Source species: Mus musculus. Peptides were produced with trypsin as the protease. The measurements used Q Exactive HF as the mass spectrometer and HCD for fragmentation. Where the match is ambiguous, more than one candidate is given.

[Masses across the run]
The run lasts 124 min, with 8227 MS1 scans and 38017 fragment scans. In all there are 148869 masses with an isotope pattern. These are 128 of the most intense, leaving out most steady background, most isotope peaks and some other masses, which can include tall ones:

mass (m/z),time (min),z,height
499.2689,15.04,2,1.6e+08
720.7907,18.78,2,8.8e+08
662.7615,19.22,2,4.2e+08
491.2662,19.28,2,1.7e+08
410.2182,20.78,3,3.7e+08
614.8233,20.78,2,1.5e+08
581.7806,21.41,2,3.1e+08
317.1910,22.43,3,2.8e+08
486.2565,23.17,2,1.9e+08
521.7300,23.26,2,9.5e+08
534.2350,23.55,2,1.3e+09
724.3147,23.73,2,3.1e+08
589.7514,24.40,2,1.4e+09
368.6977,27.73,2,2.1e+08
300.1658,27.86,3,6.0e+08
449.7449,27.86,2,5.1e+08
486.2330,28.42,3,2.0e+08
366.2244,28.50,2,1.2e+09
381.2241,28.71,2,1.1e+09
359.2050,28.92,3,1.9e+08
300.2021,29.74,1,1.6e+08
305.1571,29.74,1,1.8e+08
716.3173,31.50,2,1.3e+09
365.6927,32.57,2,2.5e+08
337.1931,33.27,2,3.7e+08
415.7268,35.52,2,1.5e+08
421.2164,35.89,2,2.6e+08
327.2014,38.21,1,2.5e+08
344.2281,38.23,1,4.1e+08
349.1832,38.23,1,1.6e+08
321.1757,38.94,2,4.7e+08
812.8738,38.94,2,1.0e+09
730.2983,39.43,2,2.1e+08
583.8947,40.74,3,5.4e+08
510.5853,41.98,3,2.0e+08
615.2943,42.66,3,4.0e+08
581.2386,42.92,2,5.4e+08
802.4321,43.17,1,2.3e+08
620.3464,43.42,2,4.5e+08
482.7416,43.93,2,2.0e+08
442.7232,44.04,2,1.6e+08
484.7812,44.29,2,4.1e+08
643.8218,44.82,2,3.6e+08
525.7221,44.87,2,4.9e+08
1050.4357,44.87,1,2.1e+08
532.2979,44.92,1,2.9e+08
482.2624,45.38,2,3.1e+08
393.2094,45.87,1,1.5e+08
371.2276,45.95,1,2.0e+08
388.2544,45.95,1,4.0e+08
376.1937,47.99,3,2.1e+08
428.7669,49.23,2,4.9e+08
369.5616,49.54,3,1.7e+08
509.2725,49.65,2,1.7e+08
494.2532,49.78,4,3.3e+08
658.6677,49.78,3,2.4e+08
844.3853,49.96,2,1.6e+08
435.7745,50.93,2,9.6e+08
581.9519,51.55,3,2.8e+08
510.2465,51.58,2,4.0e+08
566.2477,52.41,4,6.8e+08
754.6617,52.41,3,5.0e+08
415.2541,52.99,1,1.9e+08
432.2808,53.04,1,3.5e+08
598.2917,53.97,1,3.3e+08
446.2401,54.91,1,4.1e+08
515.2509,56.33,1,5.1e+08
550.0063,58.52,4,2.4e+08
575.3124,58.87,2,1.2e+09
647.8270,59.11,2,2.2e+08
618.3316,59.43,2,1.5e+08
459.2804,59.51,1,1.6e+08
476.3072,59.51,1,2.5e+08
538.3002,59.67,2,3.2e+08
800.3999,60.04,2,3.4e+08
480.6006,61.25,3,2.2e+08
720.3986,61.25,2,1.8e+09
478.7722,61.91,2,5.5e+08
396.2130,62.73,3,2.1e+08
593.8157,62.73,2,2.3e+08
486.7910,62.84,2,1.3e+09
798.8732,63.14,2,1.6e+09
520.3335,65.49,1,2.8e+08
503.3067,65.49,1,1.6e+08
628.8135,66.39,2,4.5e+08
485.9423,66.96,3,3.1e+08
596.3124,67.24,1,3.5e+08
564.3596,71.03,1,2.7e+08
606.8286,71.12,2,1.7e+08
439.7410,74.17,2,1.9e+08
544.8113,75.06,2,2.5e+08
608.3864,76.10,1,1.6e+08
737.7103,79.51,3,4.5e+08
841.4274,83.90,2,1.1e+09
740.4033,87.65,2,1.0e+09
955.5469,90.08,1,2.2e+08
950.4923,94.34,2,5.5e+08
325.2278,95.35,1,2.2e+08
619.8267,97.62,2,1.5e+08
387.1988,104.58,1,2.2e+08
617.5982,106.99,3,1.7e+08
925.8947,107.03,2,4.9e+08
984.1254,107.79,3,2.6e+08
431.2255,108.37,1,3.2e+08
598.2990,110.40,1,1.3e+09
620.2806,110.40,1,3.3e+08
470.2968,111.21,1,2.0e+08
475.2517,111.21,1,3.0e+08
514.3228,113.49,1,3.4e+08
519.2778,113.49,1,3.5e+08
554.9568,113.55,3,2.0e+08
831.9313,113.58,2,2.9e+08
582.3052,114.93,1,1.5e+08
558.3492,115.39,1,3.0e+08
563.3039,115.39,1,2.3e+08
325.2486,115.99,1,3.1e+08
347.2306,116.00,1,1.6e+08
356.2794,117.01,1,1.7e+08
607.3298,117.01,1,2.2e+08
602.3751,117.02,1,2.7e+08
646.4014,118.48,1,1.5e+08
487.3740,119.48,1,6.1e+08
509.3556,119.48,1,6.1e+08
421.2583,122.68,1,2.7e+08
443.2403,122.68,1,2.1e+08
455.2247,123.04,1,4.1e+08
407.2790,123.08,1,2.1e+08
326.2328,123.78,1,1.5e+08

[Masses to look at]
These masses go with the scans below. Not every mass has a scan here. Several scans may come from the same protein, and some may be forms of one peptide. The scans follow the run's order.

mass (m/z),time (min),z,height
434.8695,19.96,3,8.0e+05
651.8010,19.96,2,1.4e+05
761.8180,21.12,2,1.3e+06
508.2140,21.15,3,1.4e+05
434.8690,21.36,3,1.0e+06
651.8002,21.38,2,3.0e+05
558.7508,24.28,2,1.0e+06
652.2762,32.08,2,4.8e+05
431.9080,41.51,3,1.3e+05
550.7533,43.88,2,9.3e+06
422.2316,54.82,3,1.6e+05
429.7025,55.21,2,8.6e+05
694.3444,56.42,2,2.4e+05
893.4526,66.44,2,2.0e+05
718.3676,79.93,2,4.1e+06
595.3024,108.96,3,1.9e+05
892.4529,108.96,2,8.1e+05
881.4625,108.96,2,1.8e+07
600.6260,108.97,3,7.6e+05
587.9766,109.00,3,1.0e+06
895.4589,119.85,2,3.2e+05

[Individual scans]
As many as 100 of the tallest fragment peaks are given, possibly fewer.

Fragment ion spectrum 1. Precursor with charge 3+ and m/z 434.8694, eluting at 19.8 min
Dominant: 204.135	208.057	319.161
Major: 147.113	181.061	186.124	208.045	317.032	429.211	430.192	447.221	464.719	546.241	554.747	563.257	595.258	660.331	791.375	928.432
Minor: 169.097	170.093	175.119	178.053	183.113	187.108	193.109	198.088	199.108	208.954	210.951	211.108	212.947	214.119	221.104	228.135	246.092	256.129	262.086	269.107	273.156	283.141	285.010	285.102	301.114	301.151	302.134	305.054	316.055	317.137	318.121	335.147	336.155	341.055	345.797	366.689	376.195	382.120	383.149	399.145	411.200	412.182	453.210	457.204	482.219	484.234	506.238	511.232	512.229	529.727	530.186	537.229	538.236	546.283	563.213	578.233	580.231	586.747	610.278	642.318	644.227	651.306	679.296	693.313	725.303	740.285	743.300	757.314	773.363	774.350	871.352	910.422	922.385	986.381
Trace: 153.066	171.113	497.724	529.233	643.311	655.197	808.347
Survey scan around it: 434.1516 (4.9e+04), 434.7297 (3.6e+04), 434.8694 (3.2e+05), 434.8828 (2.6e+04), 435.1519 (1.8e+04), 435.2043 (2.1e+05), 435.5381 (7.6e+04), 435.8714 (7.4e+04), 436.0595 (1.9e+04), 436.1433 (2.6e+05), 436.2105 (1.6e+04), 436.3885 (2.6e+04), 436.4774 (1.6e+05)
Possible sequences:
1. LNM[Oxidation]HMNVQN[Deamidated]GK (secure)
Explained peaks: 147.113 (y1), 204.135 (y2), 319.161 (y3), 447.221 (y4), 660.331 (y6), 791.375 (y7), 928.432 (y8), 464.719 (y8++), 538.236 (y9++), 595.258 (y10++), 228.135 (b2), 512.229 (b4), 757.314 (b6), 186.124 (y2-H2O), 187.108 (y2-NH3), 301.151 (y3-H2O), 302.134 (y3-NH3), 429.211 (y4-H2O), 430.192 (y4-NH3), 643.311 (y6-NH3), 774.350 (y7-NH3), 506.238 (y9-CH4SO++), 529.727 (y9-NH3++), 563.257 (y10-CH4SO++), 586.747 (y10-NH3++), 211.108 (b2-NH3), 693.313 (b6-CH4SO), 740.285 (b6-NH3), 484.234 (a4), 214.119 (internal-NV), 246.092 (internal-MN), 262.086 (internal-NM[Oxidation]), 269.107 (internal-HM), 285.102 (internal-M[Oxidation]H), 301.114 (internal-QN[Deamidated]G), 383.149 (internal-HMN), 399.145 (internal-NM[Oxidation]H), 457.204 (internal-NVQN[Deamidated]), 482.219 (internal-HMNV), 530.186 (internal-NM[Oxidation]HM)

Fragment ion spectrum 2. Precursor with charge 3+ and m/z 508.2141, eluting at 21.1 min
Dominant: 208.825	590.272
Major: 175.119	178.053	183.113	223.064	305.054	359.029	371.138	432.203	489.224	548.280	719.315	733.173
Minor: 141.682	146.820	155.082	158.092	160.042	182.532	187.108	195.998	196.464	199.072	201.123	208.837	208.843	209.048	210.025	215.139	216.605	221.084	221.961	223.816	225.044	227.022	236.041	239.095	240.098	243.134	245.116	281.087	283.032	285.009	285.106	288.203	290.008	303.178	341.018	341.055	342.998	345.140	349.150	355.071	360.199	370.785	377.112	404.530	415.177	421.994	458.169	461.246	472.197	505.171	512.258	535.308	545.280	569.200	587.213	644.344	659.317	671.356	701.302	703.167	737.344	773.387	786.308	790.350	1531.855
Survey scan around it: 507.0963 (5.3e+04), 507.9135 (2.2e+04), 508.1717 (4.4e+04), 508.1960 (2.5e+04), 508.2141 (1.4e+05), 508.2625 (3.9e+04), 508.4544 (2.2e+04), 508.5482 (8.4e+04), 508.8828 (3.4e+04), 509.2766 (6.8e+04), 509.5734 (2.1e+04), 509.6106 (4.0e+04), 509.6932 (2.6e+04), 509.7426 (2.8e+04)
Possible sequences:
1. EVC[Carbamidomethyl]SEQAETGPC[Carbamidomethyl]R (secure)
Explained peaks: 175.119 (y1), 432.203 (y3), 216.605 (y3++), 489.224 (y4), 245.116 (y4++), 590.272 (y5), 719.315 (y6), 790.350 (y7), 158.092 (y1-NH3), 415.177 (y3-NH3), 472.197 (y4-NH3), 701.302 (y6-H2O), 371.138 (b3-H2O), 458.169 (b4-H2O), 587.213 (b5-H2O), 786.308 (b7-H2O), 201.123 (a2), 345.140 (internal-SEQ), 377.112 (internal-C[Carbamidomethyl]SE), 505.171 (internal-C[Carbamidomethyl]SEQ)

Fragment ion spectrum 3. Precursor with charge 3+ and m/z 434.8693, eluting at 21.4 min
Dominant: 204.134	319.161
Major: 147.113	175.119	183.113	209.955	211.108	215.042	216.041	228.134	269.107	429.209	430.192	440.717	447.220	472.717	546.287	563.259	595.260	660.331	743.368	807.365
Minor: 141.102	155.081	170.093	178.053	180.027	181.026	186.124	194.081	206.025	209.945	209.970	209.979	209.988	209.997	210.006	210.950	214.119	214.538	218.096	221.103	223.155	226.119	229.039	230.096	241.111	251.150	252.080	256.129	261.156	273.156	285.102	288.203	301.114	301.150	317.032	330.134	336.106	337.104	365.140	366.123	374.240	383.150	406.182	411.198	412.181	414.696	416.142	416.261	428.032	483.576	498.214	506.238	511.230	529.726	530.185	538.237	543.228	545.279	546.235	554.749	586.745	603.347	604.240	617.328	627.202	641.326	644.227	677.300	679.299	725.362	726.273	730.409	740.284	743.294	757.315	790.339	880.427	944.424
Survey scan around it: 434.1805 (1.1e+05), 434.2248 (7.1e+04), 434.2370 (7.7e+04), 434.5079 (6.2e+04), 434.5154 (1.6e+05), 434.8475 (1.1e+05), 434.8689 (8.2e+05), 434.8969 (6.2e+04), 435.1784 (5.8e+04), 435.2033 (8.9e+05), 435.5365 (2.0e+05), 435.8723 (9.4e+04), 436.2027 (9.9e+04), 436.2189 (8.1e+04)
The same precursor as scan 1, but 2 min later. A modification may sit on another residue here, which would move the fragments between the two sites. Recurring here: scan 1's b6, y1, y2, y3, y4, y6, y9++ and y10++.
Possible sequences:
1. LNMHM[Oxidation]NVQN[Deamidated]GK (secure)
Explained peaks: 147.113 (y1), 204.134 (y2), 319.161 (y3), 447.220 (y4), 546.287 (y5), 660.331 (y6), 807.365 (y7), 944.424 (y8), 472.717 (y8++), 538.237 (y9++), 595.260 (y10++), 228.134 (b2), 757.315 (b6), 186.124 (y2-H2O), 301.150 (y3-H2O), 429.209 (y4-H2O), 430.192 (y4-NH3), 743.368 (y7-CH4SO), 790.339 (y7-NH3), 880.427 (y8-CH4SO), 440.717 (y8-CH4SO++), 506.238 (y9-CH4SO++), 529.726 (y9-NH3++), 563.259 (y10-CH4SO++), 586.745 (y10-NH3++), 211.108 (b2-NH3), 740.284 (b6-NH3), 301.114 (internal-QN[Deamidated]G), 383.150 (internal-NMH), 416.142 (internal-MHM[Oxidation]), 498.214 (internal-HM[Oxidation]NV), 530.185 (internal-NMHM[Oxidation])

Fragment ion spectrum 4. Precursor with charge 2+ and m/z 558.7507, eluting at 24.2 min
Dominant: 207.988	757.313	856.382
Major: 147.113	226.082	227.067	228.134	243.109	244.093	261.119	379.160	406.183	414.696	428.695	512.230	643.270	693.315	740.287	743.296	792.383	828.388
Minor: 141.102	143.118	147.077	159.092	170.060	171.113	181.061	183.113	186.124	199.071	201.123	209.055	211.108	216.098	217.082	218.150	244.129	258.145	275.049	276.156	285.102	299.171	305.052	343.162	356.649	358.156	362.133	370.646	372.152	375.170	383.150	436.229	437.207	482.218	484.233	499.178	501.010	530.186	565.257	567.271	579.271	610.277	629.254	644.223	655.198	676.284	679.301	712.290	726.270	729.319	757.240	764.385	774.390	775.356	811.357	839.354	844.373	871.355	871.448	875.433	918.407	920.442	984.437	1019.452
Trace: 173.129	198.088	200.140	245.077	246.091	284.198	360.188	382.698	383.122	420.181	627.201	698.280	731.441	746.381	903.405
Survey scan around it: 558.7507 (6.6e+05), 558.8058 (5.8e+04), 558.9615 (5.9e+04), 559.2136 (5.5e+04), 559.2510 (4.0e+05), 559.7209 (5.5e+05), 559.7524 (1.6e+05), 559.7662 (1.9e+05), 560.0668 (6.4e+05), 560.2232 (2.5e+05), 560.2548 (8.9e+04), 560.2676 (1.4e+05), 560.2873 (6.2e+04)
Relative to scan 3, this peptide measures about 186.10 Da lighter. Shared peaks include scan 3's b2 and b6. Shifted by that mass: scan 3's y4 to 261.119 (y2 here), y5 to 360.188 (y3 here).
Possible sequences:
1. LNM[Oxidation]HMNVQN (secure)
Explained peaks: 261.119 (y2), 360.188 (y3), 228.134 (b2), 375.170 (b3), 512.230 (b4), 643.270 (b5), 757.313 (b6), 379.160 (b6++), 856.382 (b7), 428.695 (b7++), 984.437 (b8), 243.109 (y2-H2O), 244.093 (y2-NH3), 343.162 (y3-NH3), 211.108 (b2-NH3), 579.271 (b5-CH4SO), 693.315 (b6-CH4SO), 740.287 (b6-NH3), 370.646 (b6-NH3++), 792.383 (b7-CH4SO), 839.354 (b7-NH3), 420.181 (b7-NH3++), 920.442 (b8-CH4SO), 200.140 (a2), 484.233 (a4), 729.319 (a6), 828.388 (a7), 383.150 (internal-HMN), 482.218 (internal-HMNV), 530.186 (internal-NM[Oxidation]HM)

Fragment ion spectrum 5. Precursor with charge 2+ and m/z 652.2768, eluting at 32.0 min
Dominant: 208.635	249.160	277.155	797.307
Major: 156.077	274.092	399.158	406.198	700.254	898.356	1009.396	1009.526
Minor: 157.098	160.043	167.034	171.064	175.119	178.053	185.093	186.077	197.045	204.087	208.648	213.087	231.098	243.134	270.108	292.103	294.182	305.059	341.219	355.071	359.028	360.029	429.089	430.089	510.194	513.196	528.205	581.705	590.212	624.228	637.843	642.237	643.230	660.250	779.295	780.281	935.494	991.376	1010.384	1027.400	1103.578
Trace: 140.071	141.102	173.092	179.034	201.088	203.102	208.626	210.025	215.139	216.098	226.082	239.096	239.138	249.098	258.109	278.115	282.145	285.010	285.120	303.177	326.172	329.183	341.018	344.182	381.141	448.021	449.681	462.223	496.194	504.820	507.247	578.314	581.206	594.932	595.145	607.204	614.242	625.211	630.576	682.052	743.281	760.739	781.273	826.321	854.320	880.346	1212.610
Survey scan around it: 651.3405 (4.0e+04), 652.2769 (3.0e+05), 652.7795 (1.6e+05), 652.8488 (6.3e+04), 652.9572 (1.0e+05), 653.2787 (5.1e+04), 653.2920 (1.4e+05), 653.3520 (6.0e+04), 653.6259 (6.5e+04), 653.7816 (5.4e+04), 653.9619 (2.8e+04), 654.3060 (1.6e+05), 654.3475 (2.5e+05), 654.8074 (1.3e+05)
Possible sequences:
1. YLETPGDENEH (secure)
Explained peaks: 156.077 (y1), 285.120 (y2), 528.205 (y4), 643.230 (y5), 700.254 (y6), 797.307 (y7), 898.356 (y8), 449.681 (y8++), 1027.400 (y9), 277.155 (b2), 406.198 (b3), 507.247 (b4), 510.194 (y4-H2O), 779.295 (y7-H2O), 780.281 (y7-NH3), 880.346 (y8-H2O), 1009.396 (y9-H2O), 249.160 (a2), 203.102 (internal-ET-CO), 213.087 (internal-ET-H2O), 215.139 (internal-LE-CO), 231.098 (internal-ET), 243.134 (internal-LE), 270.108 (internal-PGD), 326.172 (internal-LET-H2O), 344.182 (internal-LET), 513.196 (internal-PGDEN), 642.237 (internal-PGDENE)

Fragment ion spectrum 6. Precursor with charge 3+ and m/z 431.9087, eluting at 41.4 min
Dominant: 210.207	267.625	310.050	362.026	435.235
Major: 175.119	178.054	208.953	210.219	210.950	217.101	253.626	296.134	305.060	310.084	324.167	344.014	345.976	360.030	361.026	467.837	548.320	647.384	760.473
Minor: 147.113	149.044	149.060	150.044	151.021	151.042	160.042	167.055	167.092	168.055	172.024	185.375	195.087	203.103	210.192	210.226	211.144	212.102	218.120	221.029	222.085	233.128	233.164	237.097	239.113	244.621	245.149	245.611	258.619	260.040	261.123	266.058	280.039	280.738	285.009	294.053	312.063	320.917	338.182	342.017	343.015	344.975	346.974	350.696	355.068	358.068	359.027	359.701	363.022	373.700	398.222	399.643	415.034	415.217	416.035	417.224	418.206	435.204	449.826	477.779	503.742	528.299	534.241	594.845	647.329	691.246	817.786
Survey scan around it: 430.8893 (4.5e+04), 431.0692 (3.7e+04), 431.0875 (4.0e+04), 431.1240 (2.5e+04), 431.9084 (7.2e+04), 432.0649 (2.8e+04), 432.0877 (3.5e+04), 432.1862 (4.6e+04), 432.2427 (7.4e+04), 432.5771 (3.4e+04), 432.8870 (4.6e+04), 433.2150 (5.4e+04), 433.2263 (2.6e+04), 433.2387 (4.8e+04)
Possible sequences:
1. THTH[Carbamidomethyl]IVIPYR (probable)
Explained peaks: 175.119 (y1), 338.182 (y2), 435.235 (y3), 218.120 (y3++), 548.320 (y4), 647.384 (y5), 760.473 (y6), 477.779 (y7++), 528.299 (y8++), 398.222 (y9+++), 239.113 (b2), 534.241 (b4), 267.625 (b4++), 647.329 (b5), 324.167 (b5++), 373.700 (b6++), 417.224 (y3-H2O), 418.206 (y3-NH3), 258.619 (b4-H2O++)

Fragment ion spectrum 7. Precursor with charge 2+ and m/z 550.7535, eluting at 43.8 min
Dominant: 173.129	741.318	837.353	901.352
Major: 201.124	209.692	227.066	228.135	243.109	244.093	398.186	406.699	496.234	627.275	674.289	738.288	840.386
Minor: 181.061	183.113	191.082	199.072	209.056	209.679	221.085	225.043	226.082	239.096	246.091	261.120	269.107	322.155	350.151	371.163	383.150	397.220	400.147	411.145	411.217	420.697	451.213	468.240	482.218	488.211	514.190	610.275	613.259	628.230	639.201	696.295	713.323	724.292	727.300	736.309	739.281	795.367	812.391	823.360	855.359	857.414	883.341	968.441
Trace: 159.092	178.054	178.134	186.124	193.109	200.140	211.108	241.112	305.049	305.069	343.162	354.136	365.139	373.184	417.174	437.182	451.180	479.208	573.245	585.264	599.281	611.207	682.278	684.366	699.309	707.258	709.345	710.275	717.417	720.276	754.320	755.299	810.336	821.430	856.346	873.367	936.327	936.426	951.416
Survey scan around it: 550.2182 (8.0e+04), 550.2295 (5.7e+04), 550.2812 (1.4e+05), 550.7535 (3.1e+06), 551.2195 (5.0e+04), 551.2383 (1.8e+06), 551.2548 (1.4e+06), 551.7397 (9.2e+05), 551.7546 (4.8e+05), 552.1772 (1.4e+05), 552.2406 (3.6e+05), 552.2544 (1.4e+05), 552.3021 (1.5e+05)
Against scan 4, this peptide measures about 15.99 Da lighter. The peaks in common include that scan's b2 and y2. Shifted by that mass, divided by the ion's charge: scan 4's b4 to 496.234, b5 to 627.275, b6 to 741.318, b6++ to 371.163, b7 to 840.386.
Possible sequences:
1. LNMHMNVQN (secure)
Explained peaks: 261.120 (y2), 873.367 (y7), 228.135 (b2), 496.234 (b4), 627.275 (b5), 741.318 (b6), 371.163 (b6++), 840.386 (b7), 420.697 (b7++), 968.441 (b8), 243.109 (y2-H2O), 244.093 (y2-NH3), 343.162 (y3-NH3), 856.346 (y7-NH3), 211.108 (b2-NH3), 479.208 (b4-NH3), 724.292 (b6-NH3), 823.360 (b7-NH3), 951.416 (b8-NH3), 200.140 (a2), 468.240 (a4), 599.281 (a5), 713.323 (a6), 812.391 (a7), 383.150 (internal-NMH), 400.147 (internal-MHM), 482.218 (internal-HMNV), 514.190 (internal-NMHM)

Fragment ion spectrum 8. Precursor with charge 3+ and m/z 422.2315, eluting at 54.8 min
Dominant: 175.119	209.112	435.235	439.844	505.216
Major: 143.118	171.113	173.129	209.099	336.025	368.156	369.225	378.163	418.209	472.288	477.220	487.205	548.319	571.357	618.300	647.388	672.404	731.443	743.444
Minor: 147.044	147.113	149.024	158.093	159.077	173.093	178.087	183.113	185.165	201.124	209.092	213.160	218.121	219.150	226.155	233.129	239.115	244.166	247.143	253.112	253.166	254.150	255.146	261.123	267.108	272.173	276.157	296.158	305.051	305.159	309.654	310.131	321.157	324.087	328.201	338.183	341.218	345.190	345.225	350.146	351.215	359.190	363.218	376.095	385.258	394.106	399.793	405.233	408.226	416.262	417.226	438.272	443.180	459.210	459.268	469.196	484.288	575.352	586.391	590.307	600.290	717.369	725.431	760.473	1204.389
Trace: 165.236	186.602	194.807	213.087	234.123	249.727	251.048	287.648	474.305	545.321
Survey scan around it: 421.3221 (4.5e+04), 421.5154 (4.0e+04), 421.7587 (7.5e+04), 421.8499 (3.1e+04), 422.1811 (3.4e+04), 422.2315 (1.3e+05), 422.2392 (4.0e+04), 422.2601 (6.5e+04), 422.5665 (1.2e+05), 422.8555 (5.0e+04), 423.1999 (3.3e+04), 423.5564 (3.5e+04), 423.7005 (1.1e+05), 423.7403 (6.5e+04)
Compared with scan 6, this peptide measures about 29.03 Da lighter. Recurring here: scan 6's y1, y2, y3, y3++, y4, y5 and y6. Moved by the same mass, divided by the ion's charge: that scan's b4 to 505.216, b4++ to 253.112, b5 to 618.300, b5++ to 309.654, b6++ to 359.190.
Possible sequences:
1. [Formyl]-THTHIVIPYR (favoured)
2. THT[Formyl]HIVIPYR (outside chance)
Too few site-determining ions to place the modification firmly.
Explained peaks for the leading candidate: 175.119 (y1), 338.183 (y2), 435.235 (y3), 218.121 (y3++), 548.319 (y4), 647.388 (y5), 760.473 (y6), 267.108 (b2), 368.156 (b3), 505.216 (b4), 253.112 (b4++), 618.300 (b5), 309.654 (b5++), 717.369 (b6), 359.190 (b6++), 158.093 (y1-NH3), 321.157 (y2-NH3), 417.226 (y3-H2O), 418.209 (y3-NH3), 743.444 (y6-NH3), 350.146 (b3-H2O), 487.205 (b4-H2O), 600.290 (b5-H2O), 239.115 (a2), 477.220 (a4), 590.307 (a5)

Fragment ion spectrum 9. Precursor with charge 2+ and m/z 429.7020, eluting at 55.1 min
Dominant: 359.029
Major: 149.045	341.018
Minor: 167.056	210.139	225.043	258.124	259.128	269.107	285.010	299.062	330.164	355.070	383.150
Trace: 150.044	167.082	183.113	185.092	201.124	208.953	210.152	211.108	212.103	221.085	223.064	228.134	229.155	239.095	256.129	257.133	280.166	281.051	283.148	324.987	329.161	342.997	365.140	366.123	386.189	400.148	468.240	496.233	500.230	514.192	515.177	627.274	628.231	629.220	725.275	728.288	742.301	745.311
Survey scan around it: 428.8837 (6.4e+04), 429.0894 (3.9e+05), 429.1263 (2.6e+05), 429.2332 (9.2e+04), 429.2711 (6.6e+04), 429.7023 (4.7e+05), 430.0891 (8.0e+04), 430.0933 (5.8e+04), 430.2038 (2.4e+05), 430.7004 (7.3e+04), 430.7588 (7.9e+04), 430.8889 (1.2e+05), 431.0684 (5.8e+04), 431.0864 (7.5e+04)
Relative to scan 7, the neutral mass is about 242.10 Da lighter. Shared peaks include scan 7's b2, b4 and b5.
Possible sequences:
1. LNMHMNV (probable)
Explained peaks: 500.230 (y4), 745.311 (y6), 228.134 (b2), 496.233 (b4), 627.274 (b5), 728.288 (y6-NH3), 211.108 (b2-NH3), 468.240 (a4)

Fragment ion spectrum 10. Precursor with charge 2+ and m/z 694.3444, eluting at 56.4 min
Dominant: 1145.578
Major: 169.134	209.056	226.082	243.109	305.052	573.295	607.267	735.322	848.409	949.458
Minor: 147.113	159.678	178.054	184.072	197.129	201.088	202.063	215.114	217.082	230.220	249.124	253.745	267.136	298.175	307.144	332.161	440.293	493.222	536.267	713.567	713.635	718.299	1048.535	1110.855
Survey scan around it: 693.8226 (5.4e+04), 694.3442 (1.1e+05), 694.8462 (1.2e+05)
Possible sequences:
1. NQPVTIQNWC[Carbamidomethyl]K (secure)
Explained peaks: 147.113 (y1), 307.144 (y2), 493.222 (y3), 607.267 (y4), 735.322 (y5), 848.409 (y6), 949.458 (y7), 1048.535 (y8), 1145.578 (y9), 573.295 (y9++), 243.109 (b2), 718.299 (y5-NH3), 226.082 (b2-NH3), 215.114 (a2), 169.134 (internal-PV-CO), 197.129 (internal-PV), 298.175 (internal-PVT)

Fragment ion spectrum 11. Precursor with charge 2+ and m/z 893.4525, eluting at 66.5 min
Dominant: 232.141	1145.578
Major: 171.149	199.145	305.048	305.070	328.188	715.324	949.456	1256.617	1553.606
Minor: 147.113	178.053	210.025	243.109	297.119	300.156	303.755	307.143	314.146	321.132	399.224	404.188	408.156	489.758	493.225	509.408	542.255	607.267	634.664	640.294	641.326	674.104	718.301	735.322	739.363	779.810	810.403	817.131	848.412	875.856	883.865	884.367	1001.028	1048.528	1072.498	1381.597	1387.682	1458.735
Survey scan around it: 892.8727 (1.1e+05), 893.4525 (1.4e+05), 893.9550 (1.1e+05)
Relative to scan 10, this peptide measures about 398.22 Da heavier. Recurring here: scan 10's y2, y3, y4, y5, y6, y7, y8 and y9. Moved by the same mass: that scan's b2 to 641.326 (b6 here).
Possible sequences:
1. VVEANQPVTIQNWC[Carbamidomethyl]K (secure)
Explained peaks: 147.113 (y1), 307.143 (y2), 493.225 (y3), 607.267 (y4), 735.322 (y5), 848.412 (y6), 949.456 (y7), 1048.528 (y8), 1145.578 (y9), 1387.682 (y11), 199.145 (b2), 328.188 (b3), 399.224 (b4), 641.326 (b6), 718.301 (y5-NH3), 1256.617 (y10-NH3), 171.149 (a2), 243.109 (internal-NQ), 300.156 (internal-VEA), 314.146 (internal-ANQ)

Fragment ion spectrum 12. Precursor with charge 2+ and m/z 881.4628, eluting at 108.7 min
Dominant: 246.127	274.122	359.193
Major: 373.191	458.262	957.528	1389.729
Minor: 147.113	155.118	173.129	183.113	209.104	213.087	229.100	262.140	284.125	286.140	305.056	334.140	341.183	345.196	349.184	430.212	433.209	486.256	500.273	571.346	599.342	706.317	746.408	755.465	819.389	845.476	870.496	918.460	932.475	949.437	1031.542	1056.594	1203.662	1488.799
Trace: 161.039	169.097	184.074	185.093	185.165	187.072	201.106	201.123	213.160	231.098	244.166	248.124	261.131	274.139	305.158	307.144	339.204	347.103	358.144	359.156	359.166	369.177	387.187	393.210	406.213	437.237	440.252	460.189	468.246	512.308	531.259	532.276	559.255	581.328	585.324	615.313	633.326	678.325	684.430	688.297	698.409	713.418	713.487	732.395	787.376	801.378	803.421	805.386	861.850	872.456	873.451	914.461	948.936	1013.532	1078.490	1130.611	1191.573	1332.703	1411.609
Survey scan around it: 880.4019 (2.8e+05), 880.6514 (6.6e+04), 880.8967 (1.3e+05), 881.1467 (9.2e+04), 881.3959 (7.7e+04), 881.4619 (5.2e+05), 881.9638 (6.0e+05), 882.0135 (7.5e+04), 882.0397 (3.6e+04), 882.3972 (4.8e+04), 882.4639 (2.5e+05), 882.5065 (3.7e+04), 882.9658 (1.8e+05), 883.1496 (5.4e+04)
Possible sequences:
1. C[Carbamidomethyl]LVGEFVSDALLVPDK (secure)
Explained peaks: 147.113 (y1), 262.140 (y2), 359.193 (y3), 458.262 (y4), 571.346 (y5), 684.430 (y6), 755.465 (y7), 870.496 (y8), 957.528 (y9), 1056.594 (y10), 1203.662 (y11), 1332.703 (y12), 1389.729 (y13), 1488.799 (y14), 274.122 (b2), 373.191 (b3), 430.212 (b4), 559.255 (b5), 706.317 (b6), 805.386 (b7), 1078.490 (b10), 1191.573 (b11), 341.183 (y3-H2O), 440.252 (y4-H2O), 787.376 (b7-H2O), 246.127 (a2), 345.196 (a3), 531.259 (a5), 678.325 (a6), 872.456 (precursor-H2O++), 185.093 (internal-PD-CO), 185.165 (internal-LV-CO), 187.072 (internal-GE), 213.087 (internal-PD), 213.160 (internal-LV), 286.140 (internal-VGE), 334.140 (internal-GEF), 387.187 (internal-SDAL), 433.209 (internal-VGEF)

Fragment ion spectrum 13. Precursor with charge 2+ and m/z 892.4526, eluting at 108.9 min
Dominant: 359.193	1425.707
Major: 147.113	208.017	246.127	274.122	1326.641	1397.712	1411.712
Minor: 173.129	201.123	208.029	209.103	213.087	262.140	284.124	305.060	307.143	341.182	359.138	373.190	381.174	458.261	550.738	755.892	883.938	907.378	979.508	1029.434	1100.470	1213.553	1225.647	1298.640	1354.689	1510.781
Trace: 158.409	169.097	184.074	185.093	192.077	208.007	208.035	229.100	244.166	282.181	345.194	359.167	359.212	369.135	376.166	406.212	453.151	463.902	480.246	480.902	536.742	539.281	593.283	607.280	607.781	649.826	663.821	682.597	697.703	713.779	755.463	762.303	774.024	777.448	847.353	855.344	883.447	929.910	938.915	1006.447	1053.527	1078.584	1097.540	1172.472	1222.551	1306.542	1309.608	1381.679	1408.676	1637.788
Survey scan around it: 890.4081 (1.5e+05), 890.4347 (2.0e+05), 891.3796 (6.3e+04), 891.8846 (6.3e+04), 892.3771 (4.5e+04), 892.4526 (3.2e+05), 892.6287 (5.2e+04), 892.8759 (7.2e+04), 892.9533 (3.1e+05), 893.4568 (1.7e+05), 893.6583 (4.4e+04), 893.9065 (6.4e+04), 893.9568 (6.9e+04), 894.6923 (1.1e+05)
Relative to scan 12, the neutral mass is about 21.98 Da heavier. The peaks in common include that scan's b2, b3, y1, y2, y3, y4 and y7. Shifted by that mass: that scan's b10 to 1100.470, b11 to 1213.553, y9 to 979.508, y10 to 1078.584, y11 to 1225.647.
Possible sequences:
1. C[Carbamidomethyl]LVGEFVSDALLVPDK with a sodium ion in place of a proton (+21.982 Da); the site is not settled (probable)
Explained peaks: 147.113 (y1), 262.140 (y2), 359.193 (y3), 458.261 (y4), 755.463 (y7), 979.508 (y9), 1078.584 (y10), 1225.647 (y11), 1354.689 (y12), 1411.712 (y13), 1510.781 (y14), 755.892 (y14++), 274.122 (b2), 373.190 (b3), 1029.434 (b9), 1100.470 (b10), 1213.553 (b11), 1326.641 (b12), 1425.707 (b13), 1637.788 (b15), 341.182 (y3-H2O), 246.127 (a2), 345.194 (a3), 1298.640 (a12), 1397.712 (a13), 883.447 (precursor-H2O++), 883.938 (precursor-NH3++), 185.093 (internal-PD-CO), 213.087 (internal-PD)

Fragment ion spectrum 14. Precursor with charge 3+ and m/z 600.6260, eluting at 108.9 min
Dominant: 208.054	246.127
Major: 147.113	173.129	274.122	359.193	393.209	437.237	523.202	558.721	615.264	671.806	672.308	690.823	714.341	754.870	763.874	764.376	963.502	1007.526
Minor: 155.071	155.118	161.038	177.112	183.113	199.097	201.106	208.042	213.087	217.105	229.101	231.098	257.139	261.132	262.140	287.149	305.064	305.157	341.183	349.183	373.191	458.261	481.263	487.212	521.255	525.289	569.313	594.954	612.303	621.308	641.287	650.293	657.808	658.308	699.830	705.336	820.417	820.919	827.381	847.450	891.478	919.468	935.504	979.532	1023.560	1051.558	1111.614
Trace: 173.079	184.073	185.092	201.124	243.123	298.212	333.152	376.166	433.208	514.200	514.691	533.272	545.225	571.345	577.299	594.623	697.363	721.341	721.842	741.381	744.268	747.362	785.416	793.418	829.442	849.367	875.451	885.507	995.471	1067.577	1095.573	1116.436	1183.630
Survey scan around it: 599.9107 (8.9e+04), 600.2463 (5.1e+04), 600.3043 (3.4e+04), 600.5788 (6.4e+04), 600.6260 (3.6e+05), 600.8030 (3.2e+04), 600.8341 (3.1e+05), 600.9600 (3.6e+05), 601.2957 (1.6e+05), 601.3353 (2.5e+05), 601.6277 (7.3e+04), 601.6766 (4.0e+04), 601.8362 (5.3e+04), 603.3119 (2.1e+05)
Possible sequences: none found

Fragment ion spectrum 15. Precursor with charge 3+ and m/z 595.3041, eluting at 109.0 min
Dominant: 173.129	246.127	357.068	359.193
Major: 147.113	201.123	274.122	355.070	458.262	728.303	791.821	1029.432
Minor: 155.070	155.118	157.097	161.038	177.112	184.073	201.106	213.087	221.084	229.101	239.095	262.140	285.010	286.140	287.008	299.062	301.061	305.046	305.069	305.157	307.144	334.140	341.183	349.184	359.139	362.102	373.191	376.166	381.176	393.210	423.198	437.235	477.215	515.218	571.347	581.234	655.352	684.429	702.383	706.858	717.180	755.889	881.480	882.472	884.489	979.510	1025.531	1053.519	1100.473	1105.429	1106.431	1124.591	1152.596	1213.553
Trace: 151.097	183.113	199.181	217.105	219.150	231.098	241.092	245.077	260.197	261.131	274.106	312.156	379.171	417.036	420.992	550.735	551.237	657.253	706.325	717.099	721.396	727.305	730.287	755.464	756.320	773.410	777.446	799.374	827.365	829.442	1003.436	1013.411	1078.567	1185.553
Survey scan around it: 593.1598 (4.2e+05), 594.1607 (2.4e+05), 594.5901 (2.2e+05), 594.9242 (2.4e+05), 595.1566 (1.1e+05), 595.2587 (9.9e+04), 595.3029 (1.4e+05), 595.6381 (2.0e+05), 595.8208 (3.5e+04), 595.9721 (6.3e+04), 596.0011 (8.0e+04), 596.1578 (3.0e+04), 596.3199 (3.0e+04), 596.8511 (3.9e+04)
Same neutral mass as scan 13, at another charge and at about the same time. A modification may sit on another residue here, which would move the fragments between the two sites. Recurring here: scan 13's b10, b11, y1, y2, y3, y4, y7 and y14++.
Possible sequences:
1. C[Carbamidomethyl]LVGEFVSDALLVPDK with a sodium ion in place of a proton (+21.982 Da) (unlocalised) (probable)
Explained peaks: 147.113 (y1), 262.140 (y2), 359.193 (y3), 458.262 (y4), 571.347 (y5), 684.429 (y6), 755.464 (y7), 755.889 (y14++), 274.122 (b2), 373.191 (b3), 581.234 (b5), 728.303 (b6), 1029.432 (b9), 1100.473 (b10), 1213.553 (b11), 341.183 (y3-H2O), 246.127 (a2), 1185.553 (a11), 274.106 (internal-SDA), 312.156 (internal-VPD)

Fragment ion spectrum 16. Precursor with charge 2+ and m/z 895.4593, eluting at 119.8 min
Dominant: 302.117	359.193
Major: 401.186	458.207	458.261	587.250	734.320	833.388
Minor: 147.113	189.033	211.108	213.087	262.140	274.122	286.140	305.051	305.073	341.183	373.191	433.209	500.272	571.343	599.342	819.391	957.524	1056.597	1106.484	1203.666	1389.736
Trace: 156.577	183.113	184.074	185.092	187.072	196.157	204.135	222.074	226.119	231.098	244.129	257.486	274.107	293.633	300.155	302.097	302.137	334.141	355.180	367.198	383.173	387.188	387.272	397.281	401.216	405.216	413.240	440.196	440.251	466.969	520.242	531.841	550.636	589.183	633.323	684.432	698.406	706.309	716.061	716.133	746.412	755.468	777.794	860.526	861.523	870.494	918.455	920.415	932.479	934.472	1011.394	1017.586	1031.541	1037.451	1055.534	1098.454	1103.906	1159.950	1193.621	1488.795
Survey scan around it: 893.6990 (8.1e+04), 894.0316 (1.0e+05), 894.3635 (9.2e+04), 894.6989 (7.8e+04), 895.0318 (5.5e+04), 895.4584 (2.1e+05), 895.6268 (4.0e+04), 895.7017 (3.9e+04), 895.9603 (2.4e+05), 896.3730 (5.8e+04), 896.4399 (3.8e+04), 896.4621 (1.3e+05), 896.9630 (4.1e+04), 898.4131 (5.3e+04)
Against scan 12, this peptide measures about 27.99 Da heavier. Shared peaks include scan 12's y6, y7, y8, y9, y10, y11, y13 and y14. Shifted by that mass: scan 12's b2 to 302.117, b3 to 401.186, b4 to 458.207, b5 to 587.250, b6 to 734.320.
Possible sequences:
1. [Formyl]-C[Carbamidomethyl]LVGEFVSDALLVPDK (probable)
Explained peaks: 147.113 (y1), 262.140 (y2), 359.193 (y3), 458.261 (y4), 571.343 (y5), 684.432 (y6), 755.468 (y7), 870.494 (y8), 957.524 (y9), 1056.597 (y10), 1203.666 (y11), 1389.736 (y13), 1488.795 (y14), 189.033 (b1), 302.117 (b2), 401.186 (b3), 458.207 (b4), 587.250 (b5), 734.320 (b6), 833.388 (b7), 920.415 (b8), 1106.484 (b10), 244.129 (y2-H2O), 341.183 (y3-H2O), 440.251 (y4-H2O), 383.173 (b3-H2O), 440.196 (b4-H2O), 274.122 (a2), 373.191 (a3), 185.092 (internal-PD-CO), 187.072 (internal-GE), 213.087 (internal-PD), 286.140 (internal-VGE), 300.155 (internal-DAL), 302.137 (internal-VSD), 334.141 (internal-GEF), 387.188 (internal-SDAL), 397.281 (internal-ALLV), 413.240 (internal-DALL), 433.209 (internal-VGEF)

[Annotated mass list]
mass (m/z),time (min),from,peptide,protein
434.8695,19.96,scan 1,LNM[Oxidation]HMNVQN[Deamidated]GK,App
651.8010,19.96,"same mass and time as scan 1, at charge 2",LNM[Oxidation]HMNVQN[Deamidated]GK,App
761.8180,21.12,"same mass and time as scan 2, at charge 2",EVC[Carbamidomethyl]SEQAETGPC[Carbamidomethyl]R,App
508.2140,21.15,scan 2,EVC[Carbamidomethyl]SEQAETGPC[Carbamidomethyl]R,App
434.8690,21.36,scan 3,LNMHM[Oxidation]NVQN[Deamidated]GK,App
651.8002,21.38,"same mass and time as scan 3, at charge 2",LNMHM[Oxidation]NVQN[Deamidated]GK,App
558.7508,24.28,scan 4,LNM[Oxidation]HMNVQN,App
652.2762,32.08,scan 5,YLETPGDENEH,App
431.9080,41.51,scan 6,THTH[Carbamidomethyl]IVIPYR,App
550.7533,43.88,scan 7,LNMHMNVQN,App
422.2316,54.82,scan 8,[Formyl]-THTHIVIPYR (site uncertain),App
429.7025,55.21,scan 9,LNMHMNV,App
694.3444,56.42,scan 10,NQPVTIQNWC[Carbamidomethyl]K,App
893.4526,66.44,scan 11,VVEANQPVTIQNWC[Carbamidomethyl]K,App
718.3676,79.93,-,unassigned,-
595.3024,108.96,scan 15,C[Carbamidomethyl]LVGEFVSDALLVPDK with a sodium ion in place of a proton (+21.982 Da) (unlocalised),App
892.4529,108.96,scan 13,"C[Carbamidomethyl]LVGEFVSDALLVPDK, carrying a sodium ion in place of a proton (+21.982 Da) at an undetermined site",App
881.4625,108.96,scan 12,C[Carbamidomethyl]LVGEFVSDALLVPDK,App
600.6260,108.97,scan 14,unassigned,-
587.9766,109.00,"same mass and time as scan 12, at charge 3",C[Carbamidomethyl]LVGEFVSDALLVPDK,App
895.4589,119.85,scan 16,[Formyl]-C[Carbamidomethyl]LVGEFVSDALLVPDK,App

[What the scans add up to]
- Scans 1, 2, 3, 4, 5, 6, 7, 8, 9, 10, 11, 12, 13, 15 and 16: 9 peptides of Amyloid-beta precursor protein (App, P12023). These scans cover residues 41-51, 85-99, 107-132, 289-301 and 378-388 of its 770 residues.